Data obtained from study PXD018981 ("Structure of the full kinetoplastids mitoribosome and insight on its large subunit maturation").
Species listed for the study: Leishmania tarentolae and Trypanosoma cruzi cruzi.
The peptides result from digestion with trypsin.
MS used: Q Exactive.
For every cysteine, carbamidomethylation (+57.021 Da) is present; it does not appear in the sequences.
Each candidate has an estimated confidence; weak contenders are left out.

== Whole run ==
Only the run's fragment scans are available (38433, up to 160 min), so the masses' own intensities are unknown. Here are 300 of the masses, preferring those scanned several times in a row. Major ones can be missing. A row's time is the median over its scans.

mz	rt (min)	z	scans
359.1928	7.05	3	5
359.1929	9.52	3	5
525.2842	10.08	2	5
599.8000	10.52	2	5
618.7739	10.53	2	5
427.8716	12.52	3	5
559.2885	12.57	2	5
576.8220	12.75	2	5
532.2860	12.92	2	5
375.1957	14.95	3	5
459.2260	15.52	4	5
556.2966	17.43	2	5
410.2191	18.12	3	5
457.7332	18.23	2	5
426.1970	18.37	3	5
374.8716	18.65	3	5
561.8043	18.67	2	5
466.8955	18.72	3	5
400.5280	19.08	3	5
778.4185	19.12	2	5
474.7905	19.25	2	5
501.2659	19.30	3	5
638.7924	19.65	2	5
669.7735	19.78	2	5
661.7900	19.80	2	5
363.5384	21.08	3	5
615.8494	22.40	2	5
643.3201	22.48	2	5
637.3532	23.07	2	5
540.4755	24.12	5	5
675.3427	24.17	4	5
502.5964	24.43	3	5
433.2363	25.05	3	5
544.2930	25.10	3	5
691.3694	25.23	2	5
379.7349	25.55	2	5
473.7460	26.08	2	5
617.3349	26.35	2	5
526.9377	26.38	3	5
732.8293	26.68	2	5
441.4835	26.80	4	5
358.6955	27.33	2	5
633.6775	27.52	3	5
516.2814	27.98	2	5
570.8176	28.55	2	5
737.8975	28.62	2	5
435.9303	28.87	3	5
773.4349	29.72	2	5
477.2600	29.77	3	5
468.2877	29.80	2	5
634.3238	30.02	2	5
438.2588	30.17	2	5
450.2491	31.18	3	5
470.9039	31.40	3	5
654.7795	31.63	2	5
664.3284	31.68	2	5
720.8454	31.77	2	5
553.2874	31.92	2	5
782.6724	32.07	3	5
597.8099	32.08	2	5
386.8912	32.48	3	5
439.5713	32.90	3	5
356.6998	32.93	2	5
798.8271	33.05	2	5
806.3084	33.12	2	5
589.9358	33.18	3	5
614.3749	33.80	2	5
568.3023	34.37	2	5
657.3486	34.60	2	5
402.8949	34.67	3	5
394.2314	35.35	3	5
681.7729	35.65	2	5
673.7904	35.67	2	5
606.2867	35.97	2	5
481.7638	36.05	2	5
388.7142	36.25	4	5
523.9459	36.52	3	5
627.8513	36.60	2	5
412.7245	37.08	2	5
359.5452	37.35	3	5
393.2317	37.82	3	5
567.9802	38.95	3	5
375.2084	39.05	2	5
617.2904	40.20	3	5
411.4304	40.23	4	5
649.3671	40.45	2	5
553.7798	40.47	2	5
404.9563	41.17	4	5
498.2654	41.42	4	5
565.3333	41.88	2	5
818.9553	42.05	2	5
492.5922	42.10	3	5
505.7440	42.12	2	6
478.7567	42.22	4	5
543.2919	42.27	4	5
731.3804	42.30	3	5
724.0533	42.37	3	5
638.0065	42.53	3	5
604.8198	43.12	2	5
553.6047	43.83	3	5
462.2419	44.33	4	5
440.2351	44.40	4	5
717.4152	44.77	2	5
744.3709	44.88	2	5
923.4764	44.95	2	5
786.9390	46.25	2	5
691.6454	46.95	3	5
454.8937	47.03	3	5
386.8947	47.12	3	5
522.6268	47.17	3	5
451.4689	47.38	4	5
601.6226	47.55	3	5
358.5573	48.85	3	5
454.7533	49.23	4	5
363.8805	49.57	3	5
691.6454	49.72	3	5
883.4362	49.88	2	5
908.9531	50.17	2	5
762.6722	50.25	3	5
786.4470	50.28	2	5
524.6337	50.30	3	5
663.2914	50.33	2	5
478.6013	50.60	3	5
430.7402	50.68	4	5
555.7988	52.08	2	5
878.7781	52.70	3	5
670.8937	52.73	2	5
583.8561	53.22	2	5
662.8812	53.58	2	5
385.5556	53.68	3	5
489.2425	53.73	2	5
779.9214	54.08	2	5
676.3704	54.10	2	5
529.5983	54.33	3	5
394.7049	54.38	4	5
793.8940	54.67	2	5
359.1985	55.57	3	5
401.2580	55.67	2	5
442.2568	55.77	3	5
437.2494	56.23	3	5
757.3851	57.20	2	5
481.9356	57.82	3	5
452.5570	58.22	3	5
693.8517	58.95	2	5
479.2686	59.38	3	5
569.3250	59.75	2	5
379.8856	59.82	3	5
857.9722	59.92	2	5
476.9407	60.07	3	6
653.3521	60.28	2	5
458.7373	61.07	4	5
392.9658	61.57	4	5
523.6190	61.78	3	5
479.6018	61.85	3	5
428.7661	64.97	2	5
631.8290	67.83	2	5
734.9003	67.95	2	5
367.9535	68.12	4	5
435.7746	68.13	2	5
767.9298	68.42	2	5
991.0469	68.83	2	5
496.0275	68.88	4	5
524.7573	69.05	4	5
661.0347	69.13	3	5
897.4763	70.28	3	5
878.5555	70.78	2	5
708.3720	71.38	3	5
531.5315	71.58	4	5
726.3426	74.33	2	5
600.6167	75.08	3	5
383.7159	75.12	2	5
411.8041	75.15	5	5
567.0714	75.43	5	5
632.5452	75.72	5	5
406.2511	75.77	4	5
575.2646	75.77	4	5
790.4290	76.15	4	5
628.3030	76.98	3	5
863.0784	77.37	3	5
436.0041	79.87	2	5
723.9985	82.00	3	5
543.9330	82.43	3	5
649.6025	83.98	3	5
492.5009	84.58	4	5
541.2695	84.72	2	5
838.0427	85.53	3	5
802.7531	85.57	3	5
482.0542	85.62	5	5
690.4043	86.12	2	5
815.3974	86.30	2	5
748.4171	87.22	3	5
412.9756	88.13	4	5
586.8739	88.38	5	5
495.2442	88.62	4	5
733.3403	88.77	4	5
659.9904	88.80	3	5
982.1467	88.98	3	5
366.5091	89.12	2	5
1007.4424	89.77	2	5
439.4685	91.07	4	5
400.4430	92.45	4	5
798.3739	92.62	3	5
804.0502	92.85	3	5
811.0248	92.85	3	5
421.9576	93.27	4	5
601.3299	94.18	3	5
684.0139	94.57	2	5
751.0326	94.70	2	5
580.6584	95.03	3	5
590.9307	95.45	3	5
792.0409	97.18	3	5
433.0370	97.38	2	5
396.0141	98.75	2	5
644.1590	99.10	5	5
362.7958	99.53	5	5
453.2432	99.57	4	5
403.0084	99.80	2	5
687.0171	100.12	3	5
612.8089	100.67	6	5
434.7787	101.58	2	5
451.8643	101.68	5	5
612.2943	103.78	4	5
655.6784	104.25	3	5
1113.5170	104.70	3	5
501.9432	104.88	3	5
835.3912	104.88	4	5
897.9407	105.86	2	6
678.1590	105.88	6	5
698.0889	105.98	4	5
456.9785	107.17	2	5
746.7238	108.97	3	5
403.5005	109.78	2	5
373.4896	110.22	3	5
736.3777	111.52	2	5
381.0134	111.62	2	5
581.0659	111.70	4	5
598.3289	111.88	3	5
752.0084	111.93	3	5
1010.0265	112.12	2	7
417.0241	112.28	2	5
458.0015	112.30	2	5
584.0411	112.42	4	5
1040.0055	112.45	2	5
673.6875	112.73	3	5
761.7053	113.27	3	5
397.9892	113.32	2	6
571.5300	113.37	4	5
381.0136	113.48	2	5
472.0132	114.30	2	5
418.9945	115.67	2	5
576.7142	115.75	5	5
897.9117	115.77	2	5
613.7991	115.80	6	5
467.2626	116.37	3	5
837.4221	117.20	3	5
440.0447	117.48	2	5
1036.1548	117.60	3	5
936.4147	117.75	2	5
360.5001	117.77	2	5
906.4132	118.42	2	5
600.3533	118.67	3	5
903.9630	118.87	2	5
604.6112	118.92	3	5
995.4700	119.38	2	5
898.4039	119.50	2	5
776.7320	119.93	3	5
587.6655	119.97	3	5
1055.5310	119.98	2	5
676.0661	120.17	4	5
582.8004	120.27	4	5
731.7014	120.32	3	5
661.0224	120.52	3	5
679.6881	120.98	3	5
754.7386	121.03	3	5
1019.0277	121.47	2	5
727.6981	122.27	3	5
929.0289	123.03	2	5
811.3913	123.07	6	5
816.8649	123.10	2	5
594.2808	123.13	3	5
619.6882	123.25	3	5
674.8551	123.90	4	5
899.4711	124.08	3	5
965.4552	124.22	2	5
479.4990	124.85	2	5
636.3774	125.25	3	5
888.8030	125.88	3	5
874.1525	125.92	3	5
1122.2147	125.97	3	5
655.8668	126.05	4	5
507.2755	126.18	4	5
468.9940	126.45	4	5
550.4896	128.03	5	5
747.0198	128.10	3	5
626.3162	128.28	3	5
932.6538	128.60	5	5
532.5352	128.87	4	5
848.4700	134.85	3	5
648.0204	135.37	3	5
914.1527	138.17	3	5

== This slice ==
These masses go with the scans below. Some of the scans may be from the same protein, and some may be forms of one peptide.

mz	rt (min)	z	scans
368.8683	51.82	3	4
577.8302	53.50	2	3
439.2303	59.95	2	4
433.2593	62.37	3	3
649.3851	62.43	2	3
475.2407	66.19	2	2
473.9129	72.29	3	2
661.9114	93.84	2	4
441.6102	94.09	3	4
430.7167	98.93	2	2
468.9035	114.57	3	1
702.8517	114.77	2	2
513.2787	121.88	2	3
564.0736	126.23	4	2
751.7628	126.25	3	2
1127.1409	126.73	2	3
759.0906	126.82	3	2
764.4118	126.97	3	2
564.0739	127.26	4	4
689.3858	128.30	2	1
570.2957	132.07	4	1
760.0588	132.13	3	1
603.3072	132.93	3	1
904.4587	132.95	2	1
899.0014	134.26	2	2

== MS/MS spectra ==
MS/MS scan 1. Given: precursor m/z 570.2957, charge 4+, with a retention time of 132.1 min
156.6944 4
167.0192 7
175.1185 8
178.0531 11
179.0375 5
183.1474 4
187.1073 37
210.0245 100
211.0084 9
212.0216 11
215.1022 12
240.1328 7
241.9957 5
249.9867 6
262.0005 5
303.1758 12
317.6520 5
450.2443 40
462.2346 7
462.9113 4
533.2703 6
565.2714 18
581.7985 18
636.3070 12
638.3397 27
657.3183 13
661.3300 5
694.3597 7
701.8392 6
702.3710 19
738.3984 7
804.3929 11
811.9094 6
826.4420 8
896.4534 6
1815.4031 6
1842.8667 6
Identified fragments: [(450.2443, "y4"), (187.1073, "a2"), (638.3397, "y11²⁺"), (702.3710, "y12²⁺"), (565.2714, "y5"), (581.7985, "y10²⁺"), (657.3183, "b6"), (636.3070, "y6"), (303.1758, "y3"), (215.1022, "b2"), (804.3929, "b7"), (175.1185, "y1"), (462.2346, "internal-KADF")]
Putative peptide: DVQKADFAQIERQIADFGAR (99%)

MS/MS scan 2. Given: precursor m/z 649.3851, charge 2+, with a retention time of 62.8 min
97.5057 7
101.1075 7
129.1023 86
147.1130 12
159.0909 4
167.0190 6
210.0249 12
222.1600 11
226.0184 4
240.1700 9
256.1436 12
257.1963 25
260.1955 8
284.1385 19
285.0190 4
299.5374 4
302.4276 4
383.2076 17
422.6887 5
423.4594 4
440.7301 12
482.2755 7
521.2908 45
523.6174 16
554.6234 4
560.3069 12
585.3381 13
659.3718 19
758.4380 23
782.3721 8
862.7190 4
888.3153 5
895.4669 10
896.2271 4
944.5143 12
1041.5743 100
Identified fragments: [(1041.5743, "y9"), (129.1023, "y1-H2O"), (521.2908, "y9²⁺"), (257.1963, "b2"), (758.4380, "y7"), (284.1385, "internal-PW"), (659.3718, "y6"), (383.2076, "internal-PWV"), (585.3381, "y10²⁺"), (944.5143, "y8"), (560.3069, "y5"), (147.1130, "y1"), (256.1436, "internal-PW-CO"), (240.1700, "b2-NH3"), (260.1955, "y2"), (101.1075, "a1"), (482.2755, "internal-PWVV"), (159.0909, "W immonium")]
Putative peptide: KKPWVVGNEIK (99%)

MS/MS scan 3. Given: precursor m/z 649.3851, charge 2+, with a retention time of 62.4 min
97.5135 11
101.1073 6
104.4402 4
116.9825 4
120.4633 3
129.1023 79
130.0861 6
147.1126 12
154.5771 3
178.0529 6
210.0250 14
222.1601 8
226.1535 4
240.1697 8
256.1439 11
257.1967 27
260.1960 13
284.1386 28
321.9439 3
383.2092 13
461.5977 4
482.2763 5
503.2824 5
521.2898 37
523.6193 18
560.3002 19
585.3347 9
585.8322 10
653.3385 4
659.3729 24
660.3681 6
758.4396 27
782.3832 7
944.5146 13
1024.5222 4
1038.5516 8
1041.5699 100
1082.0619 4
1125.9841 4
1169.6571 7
Same precursor as scan 2 and at about the same time. Recurring here: scan 2's y2, y5, y6, y7, y8, y9, y9²⁺ and y10²⁺.
Identified fragments: [(1041.5699, "y9"), (129.1023, "y1-H2O"), (521.2898, "y9²⁺"), (284.1386, "internal-PW"), (758.4396, "y7"), (257.1967, "b2"), (659.3729, "y6"), (560.3002, "y5"), (944.5146, "y8"), (383.2092, "internal-PWV"), (260.1960, "y2"), (147.1126, "y1"), (256.1439, "internal-PW-CO"), (585.8322, "y10²⁺ iso1"), (585.3347, "y10²⁺"), (240.1697, "b2-NH3"), (1169.6571, "y10"), (130.0861, "y1-NH3"), (101.1073, "a1"), (482.2763, "internal-PWVV"), (503.2824, "y4"), (226.1535, "internal-KP"), (653.3385, "internal-PWVVGN")]
Putative peptide: KKPWVVGNEIK (99%)

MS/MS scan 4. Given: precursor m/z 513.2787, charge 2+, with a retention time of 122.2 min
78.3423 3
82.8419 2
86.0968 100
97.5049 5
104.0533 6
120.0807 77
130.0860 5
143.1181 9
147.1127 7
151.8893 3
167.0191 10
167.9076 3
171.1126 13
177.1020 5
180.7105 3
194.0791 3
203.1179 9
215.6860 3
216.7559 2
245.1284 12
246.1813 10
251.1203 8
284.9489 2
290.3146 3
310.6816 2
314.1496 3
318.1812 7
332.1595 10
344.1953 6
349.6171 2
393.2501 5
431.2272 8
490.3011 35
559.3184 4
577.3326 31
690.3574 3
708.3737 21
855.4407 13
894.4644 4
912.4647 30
Identified fragments: [(86.0968, "L/I immonium"), (120.0807, "F immonium"), (490.3011, "y4"), (577.3326, "y5"), (912.4647, "y8"), (708.3737, "y6"), (171.1126, "b2"), (855.4407, "y7"), (245.1284, "internal-PF"), (246.1813, "y2"), (332.1595, "internal-SPF"), (143.1181, "a2"), (431.2272, "internal-SPFV"), (147.1127, "y1"), (318.1812, "b3"), (344.1953, "internal-PFV"), (104.0533, "M immonium"), (130.0860, "y1-NH3"), (393.2501, "y3"), (559.3184, "y5-H2O"), (690.3574, "y6-H2O"), (314.1496, "internal-SPF-H2O")]
Putative peptide: LGFMSPFVK (99%)

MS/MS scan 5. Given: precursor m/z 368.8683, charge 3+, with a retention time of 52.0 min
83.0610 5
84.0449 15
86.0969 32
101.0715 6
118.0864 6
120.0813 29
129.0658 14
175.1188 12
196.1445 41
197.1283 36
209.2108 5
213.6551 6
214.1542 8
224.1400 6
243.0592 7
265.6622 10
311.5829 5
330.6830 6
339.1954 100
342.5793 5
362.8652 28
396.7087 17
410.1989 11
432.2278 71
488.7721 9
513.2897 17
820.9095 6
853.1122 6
Identified fragments: [(339.1954, "y6²⁺"), (432.2278, "y8²⁺"), (86.0969, "L/I immonium"), (120.0813, "F immonium"), (362.8652, "prec-H2O³⁺"), (396.7087, "y7²⁺"), (513.2897, "y5-NH3"), (84.0449, "Q-NH3 immonium"), (129.0658, "internal-GA"), (175.1188, "y1"), (410.1989, "b4-H2O"), (265.6622, "y5²⁺"), (488.7721, "y9²⁺"), (214.1542, "a2"), (101.0715, "a1"), (330.6830, "y6-NH3²⁺"), (224.1400, "b2-H2O")]
Putative peptide: QIADFGARAR (99%)

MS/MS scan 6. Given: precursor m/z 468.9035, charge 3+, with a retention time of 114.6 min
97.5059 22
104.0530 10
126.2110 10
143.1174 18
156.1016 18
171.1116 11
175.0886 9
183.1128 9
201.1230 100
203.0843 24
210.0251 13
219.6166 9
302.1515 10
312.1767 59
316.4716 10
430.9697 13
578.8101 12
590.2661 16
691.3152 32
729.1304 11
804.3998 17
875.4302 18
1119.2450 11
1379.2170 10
Identified fragments: [(201.1230, "a2"), (312.1767, "y2"), (691.3152, "y5"), (203.0843, "internal-MA"), (143.1174, "internal-AV-CO"), (875.4302, "y7"), (804.3998, "y6"), (590.2661, "y4"), (171.1116, "internal-AV"), (104.0530, "M immonium"), (302.1515, "internal-MAV"), (175.0886, "internal-MA-CO")]
Putative peptide: DIMAVALTYDHR (90%)

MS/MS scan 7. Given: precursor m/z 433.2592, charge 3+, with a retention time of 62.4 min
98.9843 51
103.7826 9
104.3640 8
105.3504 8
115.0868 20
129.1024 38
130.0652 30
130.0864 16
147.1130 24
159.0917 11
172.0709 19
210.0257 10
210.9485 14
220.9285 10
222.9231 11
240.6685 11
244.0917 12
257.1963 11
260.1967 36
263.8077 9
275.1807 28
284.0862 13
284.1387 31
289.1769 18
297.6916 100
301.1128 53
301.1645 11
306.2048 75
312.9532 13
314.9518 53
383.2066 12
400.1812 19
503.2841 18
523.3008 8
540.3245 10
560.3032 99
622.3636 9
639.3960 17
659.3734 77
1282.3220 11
The same neutral mass as scan 2, at another charge and at about the same time. Recurring here: scan 2's b2, y1, y2, y5 and y6.
Identified fragments: [(560.3032, "y5"), (659.3734, "y6"), (301.1128, "internal-GNE"), (129.1024, "b2²⁺"), (260.1967, "y2"), (147.1130, "y1"), (400.1812, "internal-VGNE"), (503.2841, "y4"), (639.3960, "b5"), (130.0864, "y1-NH3"), (383.2066, "internal-PWV"), (257.1963, "b2"), (159.0917, "W immonium"), (540.3245, "b4"), (622.3636, "b5-NH3"), (523.3008, "b4-NH3")]
Putative peptide: KKPWVVGNEIK (99%)

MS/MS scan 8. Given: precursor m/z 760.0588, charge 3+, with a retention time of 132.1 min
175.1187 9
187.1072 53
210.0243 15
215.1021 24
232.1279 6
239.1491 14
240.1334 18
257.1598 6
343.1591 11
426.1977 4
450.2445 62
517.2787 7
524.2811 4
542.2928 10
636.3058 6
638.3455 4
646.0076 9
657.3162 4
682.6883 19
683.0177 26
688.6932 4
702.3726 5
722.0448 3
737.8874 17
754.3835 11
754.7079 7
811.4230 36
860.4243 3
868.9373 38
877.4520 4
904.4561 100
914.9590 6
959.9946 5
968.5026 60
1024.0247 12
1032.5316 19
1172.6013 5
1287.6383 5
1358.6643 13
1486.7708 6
The same neutral mass as scan 1, at another charge and at about the same time. The peaks in common include that scan's b2, b6, y1, y4, y6, y11²⁺ and y12²⁺.
Identified fragments: [(904.4561, "y16²⁺"), (450.2445, "y4"), (968.5026, "y17²⁺"), (187.1072, "a2"), (868.9373, "y15²⁺"), (811.4230, "y14²⁺"), (215.1021, "b2"), (1032.5316, "y18²⁺"), (737.8874, "y13²⁺"), (1024.0247, "y18-NH3²⁺"), (754.3835, "prec-NH3³⁺"), (343.1591, "b3"), (542.2928, "b5"), (175.1187, "y1"), (646.0076, "y17³⁺"), (517.2787, "y9²⁺"), (636.3058, "y6"), (914.9590, "b16²⁺"), (257.1598, "internal-QK"), (959.9946, "y17-NH3²⁺"), (702.3726, "y12²⁺"), (638.3455, "y11²⁺"), (877.4520, "y8"), (688.6932, "y18³⁺"), (657.3162, "b6"), (524.2811, "b5-H2O"), (860.4243, "y8-NH3")]
Putative peptide: DVQKADFAQIERQIADFGAR (99%)

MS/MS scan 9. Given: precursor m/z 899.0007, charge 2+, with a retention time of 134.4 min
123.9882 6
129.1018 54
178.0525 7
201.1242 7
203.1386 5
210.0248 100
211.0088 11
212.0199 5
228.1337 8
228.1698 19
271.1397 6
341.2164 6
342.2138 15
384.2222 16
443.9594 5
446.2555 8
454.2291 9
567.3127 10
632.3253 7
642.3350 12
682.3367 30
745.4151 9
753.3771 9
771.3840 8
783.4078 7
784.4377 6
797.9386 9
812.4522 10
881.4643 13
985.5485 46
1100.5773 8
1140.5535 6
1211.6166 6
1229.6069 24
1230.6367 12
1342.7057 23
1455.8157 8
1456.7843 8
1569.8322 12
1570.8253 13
Identified fragments: [(985.5485, "y9"), (1229.6069, "y11"), (1342.7057, "y12"), (228.1698, "b2"), (342.2138, "b3"), (1570.8253, "y14 iso1"), (1569.8322, "y14"), (812.4522, "b7"), (797.9386, "b14²⁺"), (446.2555, "b8-H2O²⁺"), (1100.5773, "y10"), (341.2164, "internal-NLI"), (1211.6166, "y11-H2O"), (203.1386, "y2")]
Putative peptide: VKNLIEDPARMVLDLA (90%)

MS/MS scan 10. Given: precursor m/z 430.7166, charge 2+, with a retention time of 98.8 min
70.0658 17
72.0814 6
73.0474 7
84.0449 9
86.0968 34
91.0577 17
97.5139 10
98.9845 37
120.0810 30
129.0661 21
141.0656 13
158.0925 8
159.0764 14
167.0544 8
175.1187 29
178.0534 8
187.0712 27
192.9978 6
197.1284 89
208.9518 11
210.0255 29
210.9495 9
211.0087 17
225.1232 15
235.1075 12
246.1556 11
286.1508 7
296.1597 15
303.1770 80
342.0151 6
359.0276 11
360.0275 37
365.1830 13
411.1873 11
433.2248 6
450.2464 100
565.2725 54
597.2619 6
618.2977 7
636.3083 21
Against scan 1, this peptide measures about 1417.74 Da lighter. Recurring here: scan 1's y1, y3, y4, y5 and y6.
Identified fragments: [(450.2464, "y4"), (197.1284, "a2"), (303.1770, "y3"), (565.2725, "y5"), (86.0968, "L/I immonium"), (120.0810, "F immonium"), (175.1187, "y1"), (187.0712, "internal-AD"), (129.0661, "internal-GA"), (636.3083, "y6"), (225.1232, "b2"), (296.1597, "b3"), (159.0764, "internal-AD-CO"), (411.1873, "b4"), (246.1556, "y2"), (84.0449, "a1"), (158.0925, "y1-NH3"), (618.2977, "y6-H2O"), (286.1508, "y3-NH3"), (597.2619, "b6-H2O")]
Putative peptide: [-17.0265]-QIADFGAR (99%)

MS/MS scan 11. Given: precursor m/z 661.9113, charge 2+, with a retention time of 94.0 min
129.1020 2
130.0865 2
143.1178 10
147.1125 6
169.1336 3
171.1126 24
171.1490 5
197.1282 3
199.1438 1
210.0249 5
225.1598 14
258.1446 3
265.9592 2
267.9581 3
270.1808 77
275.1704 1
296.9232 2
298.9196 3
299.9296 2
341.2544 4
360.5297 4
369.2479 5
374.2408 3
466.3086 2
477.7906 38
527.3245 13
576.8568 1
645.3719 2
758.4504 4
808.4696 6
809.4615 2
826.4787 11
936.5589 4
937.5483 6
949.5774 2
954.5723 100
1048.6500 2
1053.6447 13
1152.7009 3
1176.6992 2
Identified fragments: [(954.5723, "y8"), (270.1808, "b3"), (477.7906, "y8²⁺"), (171.1126, "b2"), (1053.6447, "y9"), (527.3245, "y9²⁺"), (143.1178, "a2"), (147.1125, "y1"), (937.5483, "y8-NH3"), (171.1490, "internal-VV-CO"), (369.2479, "b4"), (341.2544, "a4"), (758.4504, "y6"), (936.5589, "y8-H2O"), (1152.7009, "y10"), (169.1336, "internal-VP-CO"), (374.2408, "y3"), (197.1282, "internal-VP"), (258.1446, "y2-NH3"), (130.0865, "y1-NH3"), (949.5774, "b9"), (129.1020, "y1-H2O"), (1176.6992, "b11"), (1048.6500, "b10"), (645.3719, "y5"), (466.3086, "b5"), (199.1438, "internal-VV"), (275.1704, "y2"), (576.8568, "y10²⁺")]
Putative peptide: GLVVPVLRDVQK (99%)

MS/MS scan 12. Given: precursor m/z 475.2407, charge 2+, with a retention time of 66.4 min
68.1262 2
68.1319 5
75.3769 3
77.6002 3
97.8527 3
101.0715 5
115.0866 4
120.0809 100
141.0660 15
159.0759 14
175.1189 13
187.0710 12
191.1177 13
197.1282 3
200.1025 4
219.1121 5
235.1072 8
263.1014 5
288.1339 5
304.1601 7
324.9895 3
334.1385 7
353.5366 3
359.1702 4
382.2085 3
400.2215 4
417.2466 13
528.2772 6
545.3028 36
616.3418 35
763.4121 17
Identified fragments: [(120.0809, "F immonium"), (545.3028, "y4"), (616.3418, "y5"), (763.4121, "y6"), (159.0759, "a2"), (417.2466, "y3"), (175.1189, "y1"), (191.1177, "internal-FA-CO"), (187.0710, "b2"), (235.1072, "internal-DF-CO"), (304.1601, "y2"), (334.1385, "b3"), (528.2772, "y4-NH3"), (263.1014, "internal-DF"), (101.0715, "Q immonium"), (219.1121, "internal-FA"), (200.1025, "internal-AQ"), (400.2215, "y3-NH3"), (382.2085, "y6²⁺")]
Putative peptide: ADFAQIER (99%)

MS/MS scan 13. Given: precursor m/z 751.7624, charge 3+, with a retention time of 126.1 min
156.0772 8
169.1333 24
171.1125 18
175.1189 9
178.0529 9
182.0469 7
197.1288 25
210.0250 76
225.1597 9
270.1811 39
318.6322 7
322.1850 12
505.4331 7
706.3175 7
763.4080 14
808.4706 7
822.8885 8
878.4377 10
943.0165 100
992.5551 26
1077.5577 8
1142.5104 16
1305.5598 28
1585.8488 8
Compared with scan 11, this peptide measures about 930.46 Da heavier. The peaks in common include scan 11's b2 and b3. Shifted by that mass, divided by the ion's charge: scan 11's y1 to 1077.5577 (y9 here), y8²⁺ to 943.0165 (y16²⁺ here), y9²⁺ to 992.5551 (y17²⁺ here).
Identified fragments: [(943.0165, "y16²⁺"), (270.1811, "b3"), (992.5551, "y17²⁺"), (197.1288, "internal-VP"), (169.1333, "internal-VP-CO"), (171.1125, "b2"), (763.4080, "y6"), (878.4377, "y7"), (175.1189, "y1"), (1077.5577, "y9")]
Putative peptide: GLVVPVLRDVQKADFAQIER (90%)

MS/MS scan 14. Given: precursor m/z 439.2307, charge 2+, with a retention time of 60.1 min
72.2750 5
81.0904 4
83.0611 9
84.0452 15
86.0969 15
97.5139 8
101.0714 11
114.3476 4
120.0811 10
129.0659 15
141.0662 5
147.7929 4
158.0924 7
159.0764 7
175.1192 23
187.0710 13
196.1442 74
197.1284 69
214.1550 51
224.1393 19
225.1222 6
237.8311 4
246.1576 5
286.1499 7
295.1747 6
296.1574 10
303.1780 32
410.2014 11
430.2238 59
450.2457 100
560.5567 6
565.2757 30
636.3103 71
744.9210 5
Compared with scan 10, this peptide measures about 17.03 Da heavier. Recurring here: scan 10's y1, y2, y3, y4, y5 and y6.
Identified fragments: [(450.2457, "y4"), (636.3103, "y6"), (430.2238, "prec-H2O²⁺"), (214.1550, "a2"), (303.1780, "y3"), (565.2757, "y5"), (175.1192, "y1"), (224.1393, "b2-H2O"), (86.0969, "L/I immonium"), (84.0452, "Q-NH3 immonium"), (129.0659, "internal-GA"), (187.0710, "internal-AD"), (410.2014, "b4-H2O"), (101.0714, "a1"), (120.0811, "F immonium"), (296.1574, "b3-NH3"), (158.0924, "y1-NH3"), (286.1499, "y3-NH3"), (159.0764, "internal-AD-CO"), (295.1747, "b3-H2O"), (225.1222, "b2-NH3"), (246.1576, "y2")]
Putative peptide: QIADFGAR (99%)

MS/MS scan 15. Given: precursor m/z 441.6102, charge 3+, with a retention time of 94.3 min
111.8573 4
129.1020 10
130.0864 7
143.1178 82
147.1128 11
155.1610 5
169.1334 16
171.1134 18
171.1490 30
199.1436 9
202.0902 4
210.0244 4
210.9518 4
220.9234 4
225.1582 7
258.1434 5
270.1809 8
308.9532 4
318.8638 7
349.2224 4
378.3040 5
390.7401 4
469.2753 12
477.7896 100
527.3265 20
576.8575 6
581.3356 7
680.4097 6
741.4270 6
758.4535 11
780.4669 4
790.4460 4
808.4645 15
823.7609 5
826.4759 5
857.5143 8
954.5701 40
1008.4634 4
Same neutral mass as scan 11, in a different charge state and at about the same time. The peaks in common include scan 11's b2, b3, y1, y6, y8, y8²⁺, y9²⁺ and y10²⁺.
Identified fragments: [(477.7896, "y8²⁺"), (143.1178, "a2"), (954.5701, "y8"), (171.1490, "internal-VV-CO"), (527.3265, "y9²⁺"), (171.1134, "b2"), (469.2753, "y8-NH3²⁺"), (147.1128, "y1"), (758.4535, "y6"), (129.1020, "y1-H2O"), (199.1436, "internal-VV"), (270.1809, "b3"), (857.5143, "y7"), (130.0864, "y1-NH3"), (581.3356, "internal-PVLRD"), (680.4097, "internal-PVLRDV"), (576.8575, "y10²⁺"), (741.4270, "y6-NH3"), (258.1434, "y2-NH3")]
Putative peptide: GLVVPVLRDVQK (99%)

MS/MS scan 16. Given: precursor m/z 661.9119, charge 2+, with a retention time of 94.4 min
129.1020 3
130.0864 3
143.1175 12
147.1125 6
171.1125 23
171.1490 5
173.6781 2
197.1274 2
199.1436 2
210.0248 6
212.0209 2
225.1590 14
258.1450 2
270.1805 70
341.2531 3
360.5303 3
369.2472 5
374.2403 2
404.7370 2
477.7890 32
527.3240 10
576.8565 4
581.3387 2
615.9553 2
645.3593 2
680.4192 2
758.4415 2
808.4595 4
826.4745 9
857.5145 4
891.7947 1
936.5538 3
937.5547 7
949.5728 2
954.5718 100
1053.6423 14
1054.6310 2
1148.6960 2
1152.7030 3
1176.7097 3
The same neutral mass as scan 15, in a different charge state and at about the same time. Recurring here: scan 15's b3, y1, y6, y7, y8, y8²⁺, y9²⁺ and y10²⁺.
Identified fragments: [(954.5718, "y8"), (270.1805, "b3"), (477.7890, "y8²⁺"), (171.1125, "b2"), (1053.6423, "y9"), (143.1175, "a2"), (527.3240, "y9²⁺"), (937.5547, "y8-NH3"), (147.1125, "y1"), (369.2472, "b4"), (171.1490, "internal-VV-CO"), (576.8565, "y10²⁺"), (857.5145, "y7"), (341.2531, "a4"), (936.5538, "y8-H2O"), (1152.7030, "y10"), (1176.7097, "b11"), (129.1020, "y1-H2O"), (130.0864, "y1-NH3"), (374.2403, "y3"), (758.4415, "y6"), (949.5728, "b9"), (581.3387, "internal-PVLRD"), (258.1450, "y2-NH3"), (197.1274, "internal-VP"), (199.1436, "internal-VV"), (645.3593, "y5")]
Putative peptide: GLVVPVLRDVQK (99%)

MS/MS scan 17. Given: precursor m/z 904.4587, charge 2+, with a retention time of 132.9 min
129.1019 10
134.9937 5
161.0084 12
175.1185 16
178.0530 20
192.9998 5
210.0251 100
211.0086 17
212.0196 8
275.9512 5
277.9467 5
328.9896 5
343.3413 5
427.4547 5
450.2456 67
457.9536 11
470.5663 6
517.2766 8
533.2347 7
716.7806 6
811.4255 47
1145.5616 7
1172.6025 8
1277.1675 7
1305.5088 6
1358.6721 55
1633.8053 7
Compared with scan 8, the neutral mass is about 470.25 Da lighter. Recurring here: that scan's y1, y4, y9²⁺ and y14²⁺.
Identified fragments: [(450.2456, "y4"), (1358.6721, "b12"), (811.4255, "y14²⁺"), (175.1185, "y1"), (1172.6025, "b10"), (517.2766, "y9²⁺"), (533.2347, "b5"), (1633.8053, "b15"), (1145.5616, "y10-NH3")]
Putative peptide: ADFAQIERQIADFGAR (90%)

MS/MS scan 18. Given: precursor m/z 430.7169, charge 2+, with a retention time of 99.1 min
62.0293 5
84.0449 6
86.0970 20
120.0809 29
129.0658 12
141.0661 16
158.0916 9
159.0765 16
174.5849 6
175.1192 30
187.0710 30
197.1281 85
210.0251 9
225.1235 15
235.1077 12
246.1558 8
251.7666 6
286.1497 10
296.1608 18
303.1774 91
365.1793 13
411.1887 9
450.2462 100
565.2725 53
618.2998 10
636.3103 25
Same precursor as scan 10 and at about the same time. Shared peaks include scan 10's b3, b4, y1, y2, y3, y4, y5 and y6.
Identified fragments: [(450.2462, "y4"), (303.1774, "y3"), (197.1281, "a2"), (565.2725, "y5"), (175.1192, "y1"), (187.0710, "internal-AD"), (120.0809, "F immonium"), (636.3103, "y6"), (86.0970, "L/I immonium"), (296.1608, "b3"), (159.0765, "internal-AD-CO"), (225.1235, "b2"), (129.0658, "internal-GA"), (618.2998, "y6-H2O"), (286.1497, "y3-NH3"), (411.1887, "b4"), (158.0916, "y1-NH3"), (246.1558, "y2"), (84.0449, "a1")]
Putative peptide: [-17.0265]-QIADFGAR (99%)

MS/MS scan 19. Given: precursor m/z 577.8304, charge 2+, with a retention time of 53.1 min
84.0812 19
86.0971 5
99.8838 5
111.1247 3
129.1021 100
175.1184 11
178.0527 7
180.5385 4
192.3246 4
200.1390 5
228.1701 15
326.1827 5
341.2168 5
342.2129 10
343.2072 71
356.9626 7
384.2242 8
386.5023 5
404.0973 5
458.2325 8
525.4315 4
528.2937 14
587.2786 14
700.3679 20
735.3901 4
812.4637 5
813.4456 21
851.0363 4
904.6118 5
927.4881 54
Relative to scan 9, this peptide measures about 642.34 Da lighter. Shared peaks include that scan's b2 and b3. Shifted by that mass: that scan's y9 to 343.2072 (y3 here), y10 to 458.2325 (y4 here), y11 to 587.2786 (y5 here), y12 to 700.3679 (y6 here), y14 to 927.4881 (y8 here).
Identified fragments: [(343.2072, "y3"), (927.4881, "y8"), (813.4456, "y7"), (700.3679, "y6"), (84.0812, "K-NH3 immonium"), (228.1701, "b2"), (587.2786, "y5"), (528.2937, "y9²⁺"), (175.1184, "y1"), (342.2129, "b3"), (458.2325, "y4"), (341.2168, "internal-NLI"), (326.1827, "y3-NH3"), (86.0971, "L/I immonium")]
Putative peptide: VKNLIEDPAR (99%)

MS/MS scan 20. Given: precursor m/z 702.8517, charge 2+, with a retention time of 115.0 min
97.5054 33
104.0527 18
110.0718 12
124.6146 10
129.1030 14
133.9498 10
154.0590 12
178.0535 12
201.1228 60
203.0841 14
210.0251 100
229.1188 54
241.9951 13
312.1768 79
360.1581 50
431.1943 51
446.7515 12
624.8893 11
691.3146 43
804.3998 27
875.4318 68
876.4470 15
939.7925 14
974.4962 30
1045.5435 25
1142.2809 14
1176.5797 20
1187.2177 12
Same neutral mass as scan 6, in a different charge state and at about the same time. The peaks in common include scan 6's y2, y5, y6 and y7.
Identified fragments: [(312.1768, "y2"), (875.4318, "y7"), (201.1228, "a2"), (229.1188, "b2"), (431.1943, "b4"), (360.1581, "b3"), (691.3146, "y5"), (974.4962, "y8"), (804.3998, "y6"), (1045.5435, "y9"), (1176.5797, "y10"), (104.0527, "M immonium"), (203.0841, "internal-MA"), (110.0718, "H immonium")]
Putative peptide: DIMAVALTYDHR (99%)

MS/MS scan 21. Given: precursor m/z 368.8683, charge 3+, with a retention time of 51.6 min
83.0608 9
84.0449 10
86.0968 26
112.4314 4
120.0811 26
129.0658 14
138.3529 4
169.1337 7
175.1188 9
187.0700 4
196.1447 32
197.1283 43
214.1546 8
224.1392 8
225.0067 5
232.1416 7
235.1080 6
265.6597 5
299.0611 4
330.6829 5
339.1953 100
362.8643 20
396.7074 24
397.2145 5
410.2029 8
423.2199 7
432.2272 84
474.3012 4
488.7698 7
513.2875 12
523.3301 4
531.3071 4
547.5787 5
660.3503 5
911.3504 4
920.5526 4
The same precursor as scan 5 and at about the same time. Recurring here: that scan's y1, y5²⁺, y6²⁺, y7²⁺, y8²⁺ and y9²⁺.
Identified fragments: [(339.1953, "y6²⁺"), (432.2272, "y8²⁺"), (86.0968, "L/I immonium"), (120.0811, "F immonium"), (396.7074, "y7²⁺"), (362.8643, "prec-H2O³⁺"), (129.0658, "internal-GA"), (513.2875, "y5-NH3"), (84.0449, "Q-NH3 immonium"), (175.1188, "y1"), (410.2029, "b4-H2O"), (224.1392, "b2-H2O"), (214.1546, "a2"), (488.7698, "y9²⁺"), (423.2199, "y8-H2O²⁺"), (660.3503, "y6-NH3"), (265.6597, "y5²⁺"), (330.6829, "y6-NH3²⁺"), (187.0700, "internal-AD")]
Putative peptide: QIADFGARAR (99%)

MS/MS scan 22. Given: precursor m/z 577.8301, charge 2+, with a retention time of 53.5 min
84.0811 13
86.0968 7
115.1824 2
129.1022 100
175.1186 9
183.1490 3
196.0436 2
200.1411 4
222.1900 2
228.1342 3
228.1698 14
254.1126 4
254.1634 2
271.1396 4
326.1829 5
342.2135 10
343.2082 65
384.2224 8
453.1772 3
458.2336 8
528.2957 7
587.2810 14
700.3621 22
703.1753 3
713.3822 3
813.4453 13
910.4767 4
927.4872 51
Same precursor as scan 19 and at about the same time. The peaks in common include that scan's y1, y3, y4, y5, y6, y7, y8 and y9²⁺.
Identified fragments: [(343.2082, "y3"), (927.4872, "y8"), (700.3621, "y6"), (587.2810, "y5"), (228.1698, "b2"), (813.4453, "y7"), (84.0811, "K-NH3 immonium"), (342.2135, "b3"), (175.1186, "y1"), (458.2336, "y4"), (528.2957, "y9²⁺"), (86.0968, "L/I immonium"), (326.1829, "y3-NH3"), (200.1411, "internal-NL-CO"), (228.1342, "internal-NL")]
Putative peptide: VKNLIEDPAR (99%)

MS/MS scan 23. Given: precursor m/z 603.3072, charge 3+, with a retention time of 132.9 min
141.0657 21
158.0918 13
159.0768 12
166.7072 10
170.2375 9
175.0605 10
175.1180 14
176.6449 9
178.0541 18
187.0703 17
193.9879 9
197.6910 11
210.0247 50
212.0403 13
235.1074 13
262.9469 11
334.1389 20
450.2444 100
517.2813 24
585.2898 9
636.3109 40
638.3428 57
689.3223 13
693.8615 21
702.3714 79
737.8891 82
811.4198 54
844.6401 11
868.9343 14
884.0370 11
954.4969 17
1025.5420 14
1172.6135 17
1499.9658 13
Same neutral mass as scan 17, at another charge and at about the same time. Recurring here: that scan's b10, y1, y4, y9²⁺ and y14²⁺.
Identified fragments: [(450.2444, "y4"), (737.8891, "y13²⁺"), (702.3714, "y12²⁺"), (638.3428, "y11²⁺"), (811.4198, "y14²⁺"), (636.3109, "y6"), (517.2813, "y9²⁺"), (693.8615, "y12-NH3²⁺"), (334.1389, "b3"), (187.0703, "b2"), (1172.6135, "b10"), (175.1180, "y1"), (868.9343, "y15²⁺"), (158.0918, "y1-NH3"), (159.0768, "a2")]
Putative peptide: ADFAQIERQIADFGAR (99%)

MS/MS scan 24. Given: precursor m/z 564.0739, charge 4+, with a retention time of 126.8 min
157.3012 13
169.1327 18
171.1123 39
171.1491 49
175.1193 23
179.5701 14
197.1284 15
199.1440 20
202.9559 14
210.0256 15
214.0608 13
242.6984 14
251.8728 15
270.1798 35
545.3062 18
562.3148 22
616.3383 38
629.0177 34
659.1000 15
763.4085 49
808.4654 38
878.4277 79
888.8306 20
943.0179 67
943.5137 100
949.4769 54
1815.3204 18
Same neutral mass as scan 13, at another charge. Shared peaks include scan 13's b2, b3, y1, y6, y7 and y16²⁺.
Identified fragments: [(943.5137, "y16²⁺ iso1"), (878.4277, "y7"), (943.0179, "y16²⁺"), (949.4769, "y8"), (763.4085, "y6"), (171.1491, "internal-VV-CO"), (171.1123, "b2"), (616.3383, "y5"), (270.1798, "b3"), (629.0177, "y16³⁺"), (175.1193, "y1"), (199.1440, "internal-VV"), (169.1327, "internal-VP-CO"), (545.3062, "y4"), (197.1284, "internal-VP")]
Putative peptide: GLVVPVLRDVQKADFAQIER (90%)

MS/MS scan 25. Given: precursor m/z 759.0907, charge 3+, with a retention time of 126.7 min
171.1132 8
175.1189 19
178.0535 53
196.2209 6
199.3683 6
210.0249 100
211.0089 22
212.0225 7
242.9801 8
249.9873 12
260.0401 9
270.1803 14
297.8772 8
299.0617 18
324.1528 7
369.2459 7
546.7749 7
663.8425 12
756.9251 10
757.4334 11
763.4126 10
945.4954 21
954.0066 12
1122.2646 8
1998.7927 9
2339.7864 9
Identified fragments: [(945.4954, "y16-NH3²⁺"), (175.1189, "y1"), (270.1803, "b3"), (663.8425, "y11²⁺"), (954.0066, "y16²⁺"), (757.4334, "b14²⁺ iso1"), (756.9251, "b14²⁺"), (763.4126, "y6"), (171.1132, "b2"), (369.2459, "b4")]
Putative peptide: GLVVPVLRDVQKADFAQIER with a sodium ion in place of a proton (+21.982 Da); the site is not settled (40%)

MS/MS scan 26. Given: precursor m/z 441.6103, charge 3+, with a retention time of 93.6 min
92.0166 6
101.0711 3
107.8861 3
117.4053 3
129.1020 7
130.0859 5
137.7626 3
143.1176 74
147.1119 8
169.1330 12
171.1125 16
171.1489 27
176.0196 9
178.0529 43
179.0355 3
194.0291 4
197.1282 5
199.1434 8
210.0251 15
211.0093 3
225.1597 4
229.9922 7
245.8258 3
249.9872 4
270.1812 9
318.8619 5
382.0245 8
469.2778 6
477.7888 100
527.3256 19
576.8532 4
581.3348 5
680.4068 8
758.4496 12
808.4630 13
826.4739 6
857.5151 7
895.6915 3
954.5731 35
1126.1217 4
The same neutral mass as scan 16, at another charge. The peaks in common include scan 16's b3, y1, y6, y7, y8, y8²⁺, y9²⁺ and y10²⁺.
Identified fragments: [(477.7888, "y8²⁺"), (143.1176, "a2"), (954.5731, "y8"), (171.1489, "internal-VV-CO"), (527.3256, "y9²⁺"), (171.1125, "b2"), (169.1330, "internal-VP-CO"), (758.4496, "y6"), (270.1812, "b3"), (147.1119, "y1"), (680.4068, "internal-PVLRDV"), (199.1434, "internal-VV"), (129.1020, "y1-H2O"), (857.5151, "y7"), (469.2778, "y8-NH3²⁺"), (130.0859, "y1-NH3"), (197.1282, "internal-VP"), (581.3348, "internal-PVLRD"), (576.8532, "y10²⁺"), (101.0711, "Q immonium")]
Putative peptide: GLVVPVLRDVQK (99%)

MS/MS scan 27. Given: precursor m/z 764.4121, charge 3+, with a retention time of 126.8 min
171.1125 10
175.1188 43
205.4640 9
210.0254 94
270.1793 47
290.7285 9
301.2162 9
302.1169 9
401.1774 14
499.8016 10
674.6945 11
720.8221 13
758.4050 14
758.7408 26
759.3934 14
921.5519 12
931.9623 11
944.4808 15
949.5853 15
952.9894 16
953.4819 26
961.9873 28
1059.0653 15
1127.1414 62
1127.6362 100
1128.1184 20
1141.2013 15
Identified fragments: [(270.1793, "b3"), (175.1188, "y1"), (961.9873, "y16²⁺"), (758.7408, "prec-NH3³⁺"), (953.4819, "y16-NH3²⁺"), (952.9894, "y16-H2O²⁺"), (1059.0653, "b19²⁺"), (949.5853, "b9"), (401.1774, "y6²⁺"), (758.4050, "prec-H2O³⁺"), (720.8221, "y12-NH3²⁺"), (171.1125, "b2")]
Putative peptide: GLVVPVLRDVQKADFAQIER plus a calcium ion in place of two protons (+37.947 Da), site not determined (40%)

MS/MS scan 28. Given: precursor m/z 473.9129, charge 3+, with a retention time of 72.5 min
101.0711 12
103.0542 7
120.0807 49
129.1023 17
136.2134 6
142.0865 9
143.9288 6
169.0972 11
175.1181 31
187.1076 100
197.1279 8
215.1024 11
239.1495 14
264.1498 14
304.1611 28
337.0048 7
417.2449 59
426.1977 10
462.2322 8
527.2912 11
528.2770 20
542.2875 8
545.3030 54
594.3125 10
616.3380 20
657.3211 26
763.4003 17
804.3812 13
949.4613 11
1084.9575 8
Compared with scan 12, the neutral mass is about 470.25 Da heavier. Recurring here: scan 12's y1, y2, y3, y4, y5 and y6. Shifted by that mass: scan 12's b2 to 657.3211 (b6 here), b3 to 804.3812 (b7 here).
Identified fragments: [(187.1076, "a2"), (417.2449, "y3"), (545.3030, "y4"), (120.0807, "F immonium"), (175.1181, "y1"), (304.1611, "y2"), (657.3211, "b6"), (528.2770, "y4-NH3"), (616.3380, "y5"), (763.4003, "y6"), (264.1498, "y4-H2O²⁺"), (804.3812, "b7"), (101.0711, "Q immonium"), (527.2912, "y4-H2O"), (215.1024, "b2"), (949.4613, "y8"), (594.3125, "y10-H2O²⁺"), (542.2875, "b5"), (462.2322, "internal-KADF")]
Putative peptide: DVQKADFAQIER (99%)

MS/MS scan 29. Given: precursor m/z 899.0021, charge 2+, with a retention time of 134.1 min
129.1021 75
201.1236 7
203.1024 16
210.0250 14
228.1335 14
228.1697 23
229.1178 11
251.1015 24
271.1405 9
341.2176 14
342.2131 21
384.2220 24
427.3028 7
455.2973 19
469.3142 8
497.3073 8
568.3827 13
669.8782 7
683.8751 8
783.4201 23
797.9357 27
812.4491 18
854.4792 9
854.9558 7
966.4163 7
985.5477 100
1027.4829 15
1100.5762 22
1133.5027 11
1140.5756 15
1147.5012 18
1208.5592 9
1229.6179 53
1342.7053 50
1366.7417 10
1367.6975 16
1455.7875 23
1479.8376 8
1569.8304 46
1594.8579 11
The same precursor as scan 9 and at about the same time. Shared peaks include that scan's b3, b7, b14²⁺, y9, y10, y11, y12 and y14.
Identified fragments: [(985.5477, "y9"), (1229.6179, "y11"), (1342.7053, "y12"), (1569.8304, "y14"), (797.9357, "b14²⁺"), (228.1697, "b2"), (1455.7875, "y13"), (1100.5762, "y10"), (342.2131, "b3"), (455.2973, "b4"), (812.4491, "b7"), (228.1335, "internal-NL"), (341.2176, "internal-NLI"), (568.3827, "b5"), (1594.8579, "b14"), (229.1178, "internal-LD"), (1366.7417, "b12"), (854.4792, "b15²⁺"), (469.3142, "internal-KNLI"), (1479.8376, "b13"), (683.8751, "b12²⁺"), (427.3028, "a4"), (201.1236, "internal-LD-CO")]
Putative peptide: VKNLIEDPARMVLDLA (99%)

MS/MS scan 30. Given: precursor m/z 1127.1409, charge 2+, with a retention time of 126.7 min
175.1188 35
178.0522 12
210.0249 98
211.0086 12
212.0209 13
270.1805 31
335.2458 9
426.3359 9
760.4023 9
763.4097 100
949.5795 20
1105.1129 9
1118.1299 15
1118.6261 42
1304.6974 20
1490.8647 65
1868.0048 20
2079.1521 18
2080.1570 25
The same neutral mass as scan 24, in a different charge state and at about the same time. Recurring here: scan 24's b3, y1 and y6.
Identified fragments: [(763.4097, "y6"), (1490.8647, "b14"), (1118.6261, "prec-NH3²⁺"), (175.1188, "y1"), (270.1805, "b3"), (2080.1570, "b19 iso1"), (949.5795, "b9"), (1304.6974, "y11"), (1868.0048, "y16-NH3"), (2079.1521, "b19"), (1118.1299, "prec-H2O²⁺")]
Putative peptide: GLVVPVLRDVQKADFAQIER (60%)

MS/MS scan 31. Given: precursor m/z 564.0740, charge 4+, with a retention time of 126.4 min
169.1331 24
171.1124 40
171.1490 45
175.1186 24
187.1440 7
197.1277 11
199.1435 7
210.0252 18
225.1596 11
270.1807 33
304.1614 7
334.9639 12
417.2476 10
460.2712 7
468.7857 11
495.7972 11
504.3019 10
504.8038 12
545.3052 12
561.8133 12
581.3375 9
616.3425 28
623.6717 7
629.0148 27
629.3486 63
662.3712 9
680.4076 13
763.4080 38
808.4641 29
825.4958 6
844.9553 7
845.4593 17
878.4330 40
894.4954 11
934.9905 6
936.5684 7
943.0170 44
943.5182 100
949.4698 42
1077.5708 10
Same precursor as scan 24 and at about the same time. Shared peaks include that scan's y1, y4, y5, y6, y7, y8, y16²⁺ and y16³⁺.
Identified fragments: [(171.1490, "internal-VV-CO"), (943.0170, "y16²⁺"), (949.4698, "y8"), (878.4330, "y7"), (171.1124, "b2"), (763.4080, "y6"), (270.1807, "b3"), (616.3425, "y5"), (629.0148, "y16³⁺"), (175.1186, "y1"), (169.1331, "internal-VP-CO"), (680.4076, "internal-PVLRDV"), (545.3052, "y4"), (894.4954, "y15²⁺"), (197.1277, "internal-VP"), (1077.5708, "y9"), (417.2476, "y3"), (581.3375, "internal-PVLRD"), (844.9553, "y14²⁺"), (304.1614, "y2"), (199.1435, "internal-VV")]
Putative peptide: GLVVPVLRDVQKADFAQIER (99%)

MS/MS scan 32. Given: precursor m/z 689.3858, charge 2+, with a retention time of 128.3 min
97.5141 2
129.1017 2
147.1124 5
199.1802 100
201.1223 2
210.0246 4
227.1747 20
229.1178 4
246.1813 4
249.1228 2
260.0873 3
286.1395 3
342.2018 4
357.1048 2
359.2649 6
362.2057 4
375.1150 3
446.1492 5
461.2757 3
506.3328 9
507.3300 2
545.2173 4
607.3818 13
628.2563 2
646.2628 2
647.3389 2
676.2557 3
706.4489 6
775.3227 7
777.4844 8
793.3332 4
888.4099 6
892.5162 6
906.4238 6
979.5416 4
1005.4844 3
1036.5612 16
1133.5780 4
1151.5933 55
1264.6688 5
Identified fragments: [(199.1802, "a2"), (1151.5933, "y11"), (227.1747, "b2"), (1036.5612, "y10"), (607.3818, "y5"), (506.3328, "y4"), (777.4844, "y7"), (359.2649, "y3"), (706.4489, "y6"), (892.5162, "y8"), (147.1124, "y1"), (1264.6688, "y12"), (342.2018, "b3"), (1133.5780, "y11-H2O"), (979.5416, "y9"), (246.1813, "y2"), (229.1178, "internal-ID"), (362.2057, "internal-TFL"), (286.1395, "internal-IDG"), (461.2757, "internal-VTFL"), (375.1150, "internal-DGSD"), (260.0873, "internal-DGS"), (201.1223, "internal-VT"), (129.1017, "y1-H2O"), (249.1228, "internal-TF")]
Putative peptide: LIDGSDAVTFLVK (99%)

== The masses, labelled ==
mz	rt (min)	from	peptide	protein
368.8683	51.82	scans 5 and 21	QIADFGARAR	dihydrolipoyllysine-residue succinyltransferase (A0A2V2V5E2)
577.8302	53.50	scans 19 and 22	VKNLIEDPAR	dihydrolipoyllysine-residue succinyltransferase (A0A2V2V5E2)
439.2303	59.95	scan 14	QIADFGAR	dihydrolipoyllysine-residue succinyltransferase (A0A2V2V5E2)
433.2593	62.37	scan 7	KKPWVVGNEIK	dihydrolipoyllysine-residue succinyltransferase (A0A2V2V5E2)
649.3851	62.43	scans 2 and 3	KKPWVVGNEIK	dihydrolipoyllysine-residue succinyltransferase (A0A2V2V5E2)
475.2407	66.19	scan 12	ADFAQIER	dihydrolipoyllysine-residue succinyltransferase (A0A2V2V5E2)
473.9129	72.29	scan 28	DVQKADFAQIER	dihydrolipoyllysine-residue succinyltransferase (A0A2V2V5E2)
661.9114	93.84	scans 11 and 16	GLVVPVLRDVQK	dihydrolipoyllysine-residue succinyltransferase (A0A2V2V5E2)
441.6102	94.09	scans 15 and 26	GLVVPVLRDVQK	dihydrolipoyllysine-residue succinyltransferase (A0A2V2V5E2)
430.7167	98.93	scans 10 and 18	[-17.0265]-QIADFGAR	dihydrolipoyllysine-residue succinyltransferase (A0A2V2V5E2)
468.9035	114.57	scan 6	DIMAVALTYDHR	dihydrolipoyllysine-residue succinyltransferase (A0A2V2V5E2)
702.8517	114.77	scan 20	DIMAVALTYDHR	dihydrolipoyllysine-residue succinyltransferase (A0A2V2V5E2)
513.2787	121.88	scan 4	LGFMSPFVK	dihydrolipoyllysine-residue succinyltransferase (A0A2V2V5E2)
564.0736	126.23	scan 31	GLVVPVLRDVQKADFAQIER	dihydrolipoyllysine-residue succinyltransferase (A0A2V2V5E2)
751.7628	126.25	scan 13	GLVVPVLRDVQKADFAQIER	dihydrolipoyllysine-residue succinyltransferase (A0A2V2V5E2)
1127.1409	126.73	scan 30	GLVVPVLRDVQKADFAQIER (uncertain)	dihydrolipoyllysine-residue succinyltransferase (A0A2V2V5E2), if the peptide is right
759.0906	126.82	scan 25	GLVVPVLRDVQKADFAQIER + a sodium ion in place of a proton (+21.982 Da) (site open) (only a guess)	dihydrolipoyllysine-residue succinyltransferase (A0A2V2V5E2), if the peptide is right
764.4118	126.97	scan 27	GLVVPVLRDVQKADFAQIER + a calcium ion in place of two protons (+37.947 Da) (site open) (only a guess)	dihydrolipoyllysine-residue succinyltransferase (A0A2V2V5E2), if the peptide is right
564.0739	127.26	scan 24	GLVVPVLRDVQKADFAQIER	dihydrolipoyllysine-residue succinyltransferase (A0A2V2V5E2)
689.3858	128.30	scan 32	LIDGSDAVTFLVK	dihydrolipoyllysine-residue succinyltransferase (A0A2V2V5E2)
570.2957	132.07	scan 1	DVQKADFAQIERQIADFGAR	dihydrolipoyllysine-residue succinyltransferase (A0A2V2V5E2)
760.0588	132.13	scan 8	DVQKADFAQIERQIADFGAR	dihydrolipoyllysine-residue succinyltransferase (A0A2V2V5E2)
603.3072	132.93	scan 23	ADFAQIERQIADFGAR	dihydrolipoyllysine-residue succinyltransferase (A0A2V2V5E2)
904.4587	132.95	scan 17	ADFAQIERQIADFGAR	dihydrolipoyllysine-residue succinyltransferase (A0A2V2V5E2)
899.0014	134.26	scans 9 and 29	VKNLIEDPARMVLDLA	dihydrolipoyllysine-residue succinyltransferase (A0A2V2V5E2)

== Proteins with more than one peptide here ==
- Scans 1, 2, 3, 4, 5, 6, 7, 8, 9, 10, 11, 12, 13, 14, 15, 16, 17, 18, 19, 20, 21, 22, 23, 24, 26, 28, 29, 31 and 32: 14 peptides of dihydrolipoyllysine-residue succinyltransferase (C3747_334g25, A0A2V2V5E2, Trypanosoma cruzi). These scans cover residues 230-238, 276-305, 351-361 and 364-404 of its 404 residues. Scans 25, 27 and 30 may belong here too.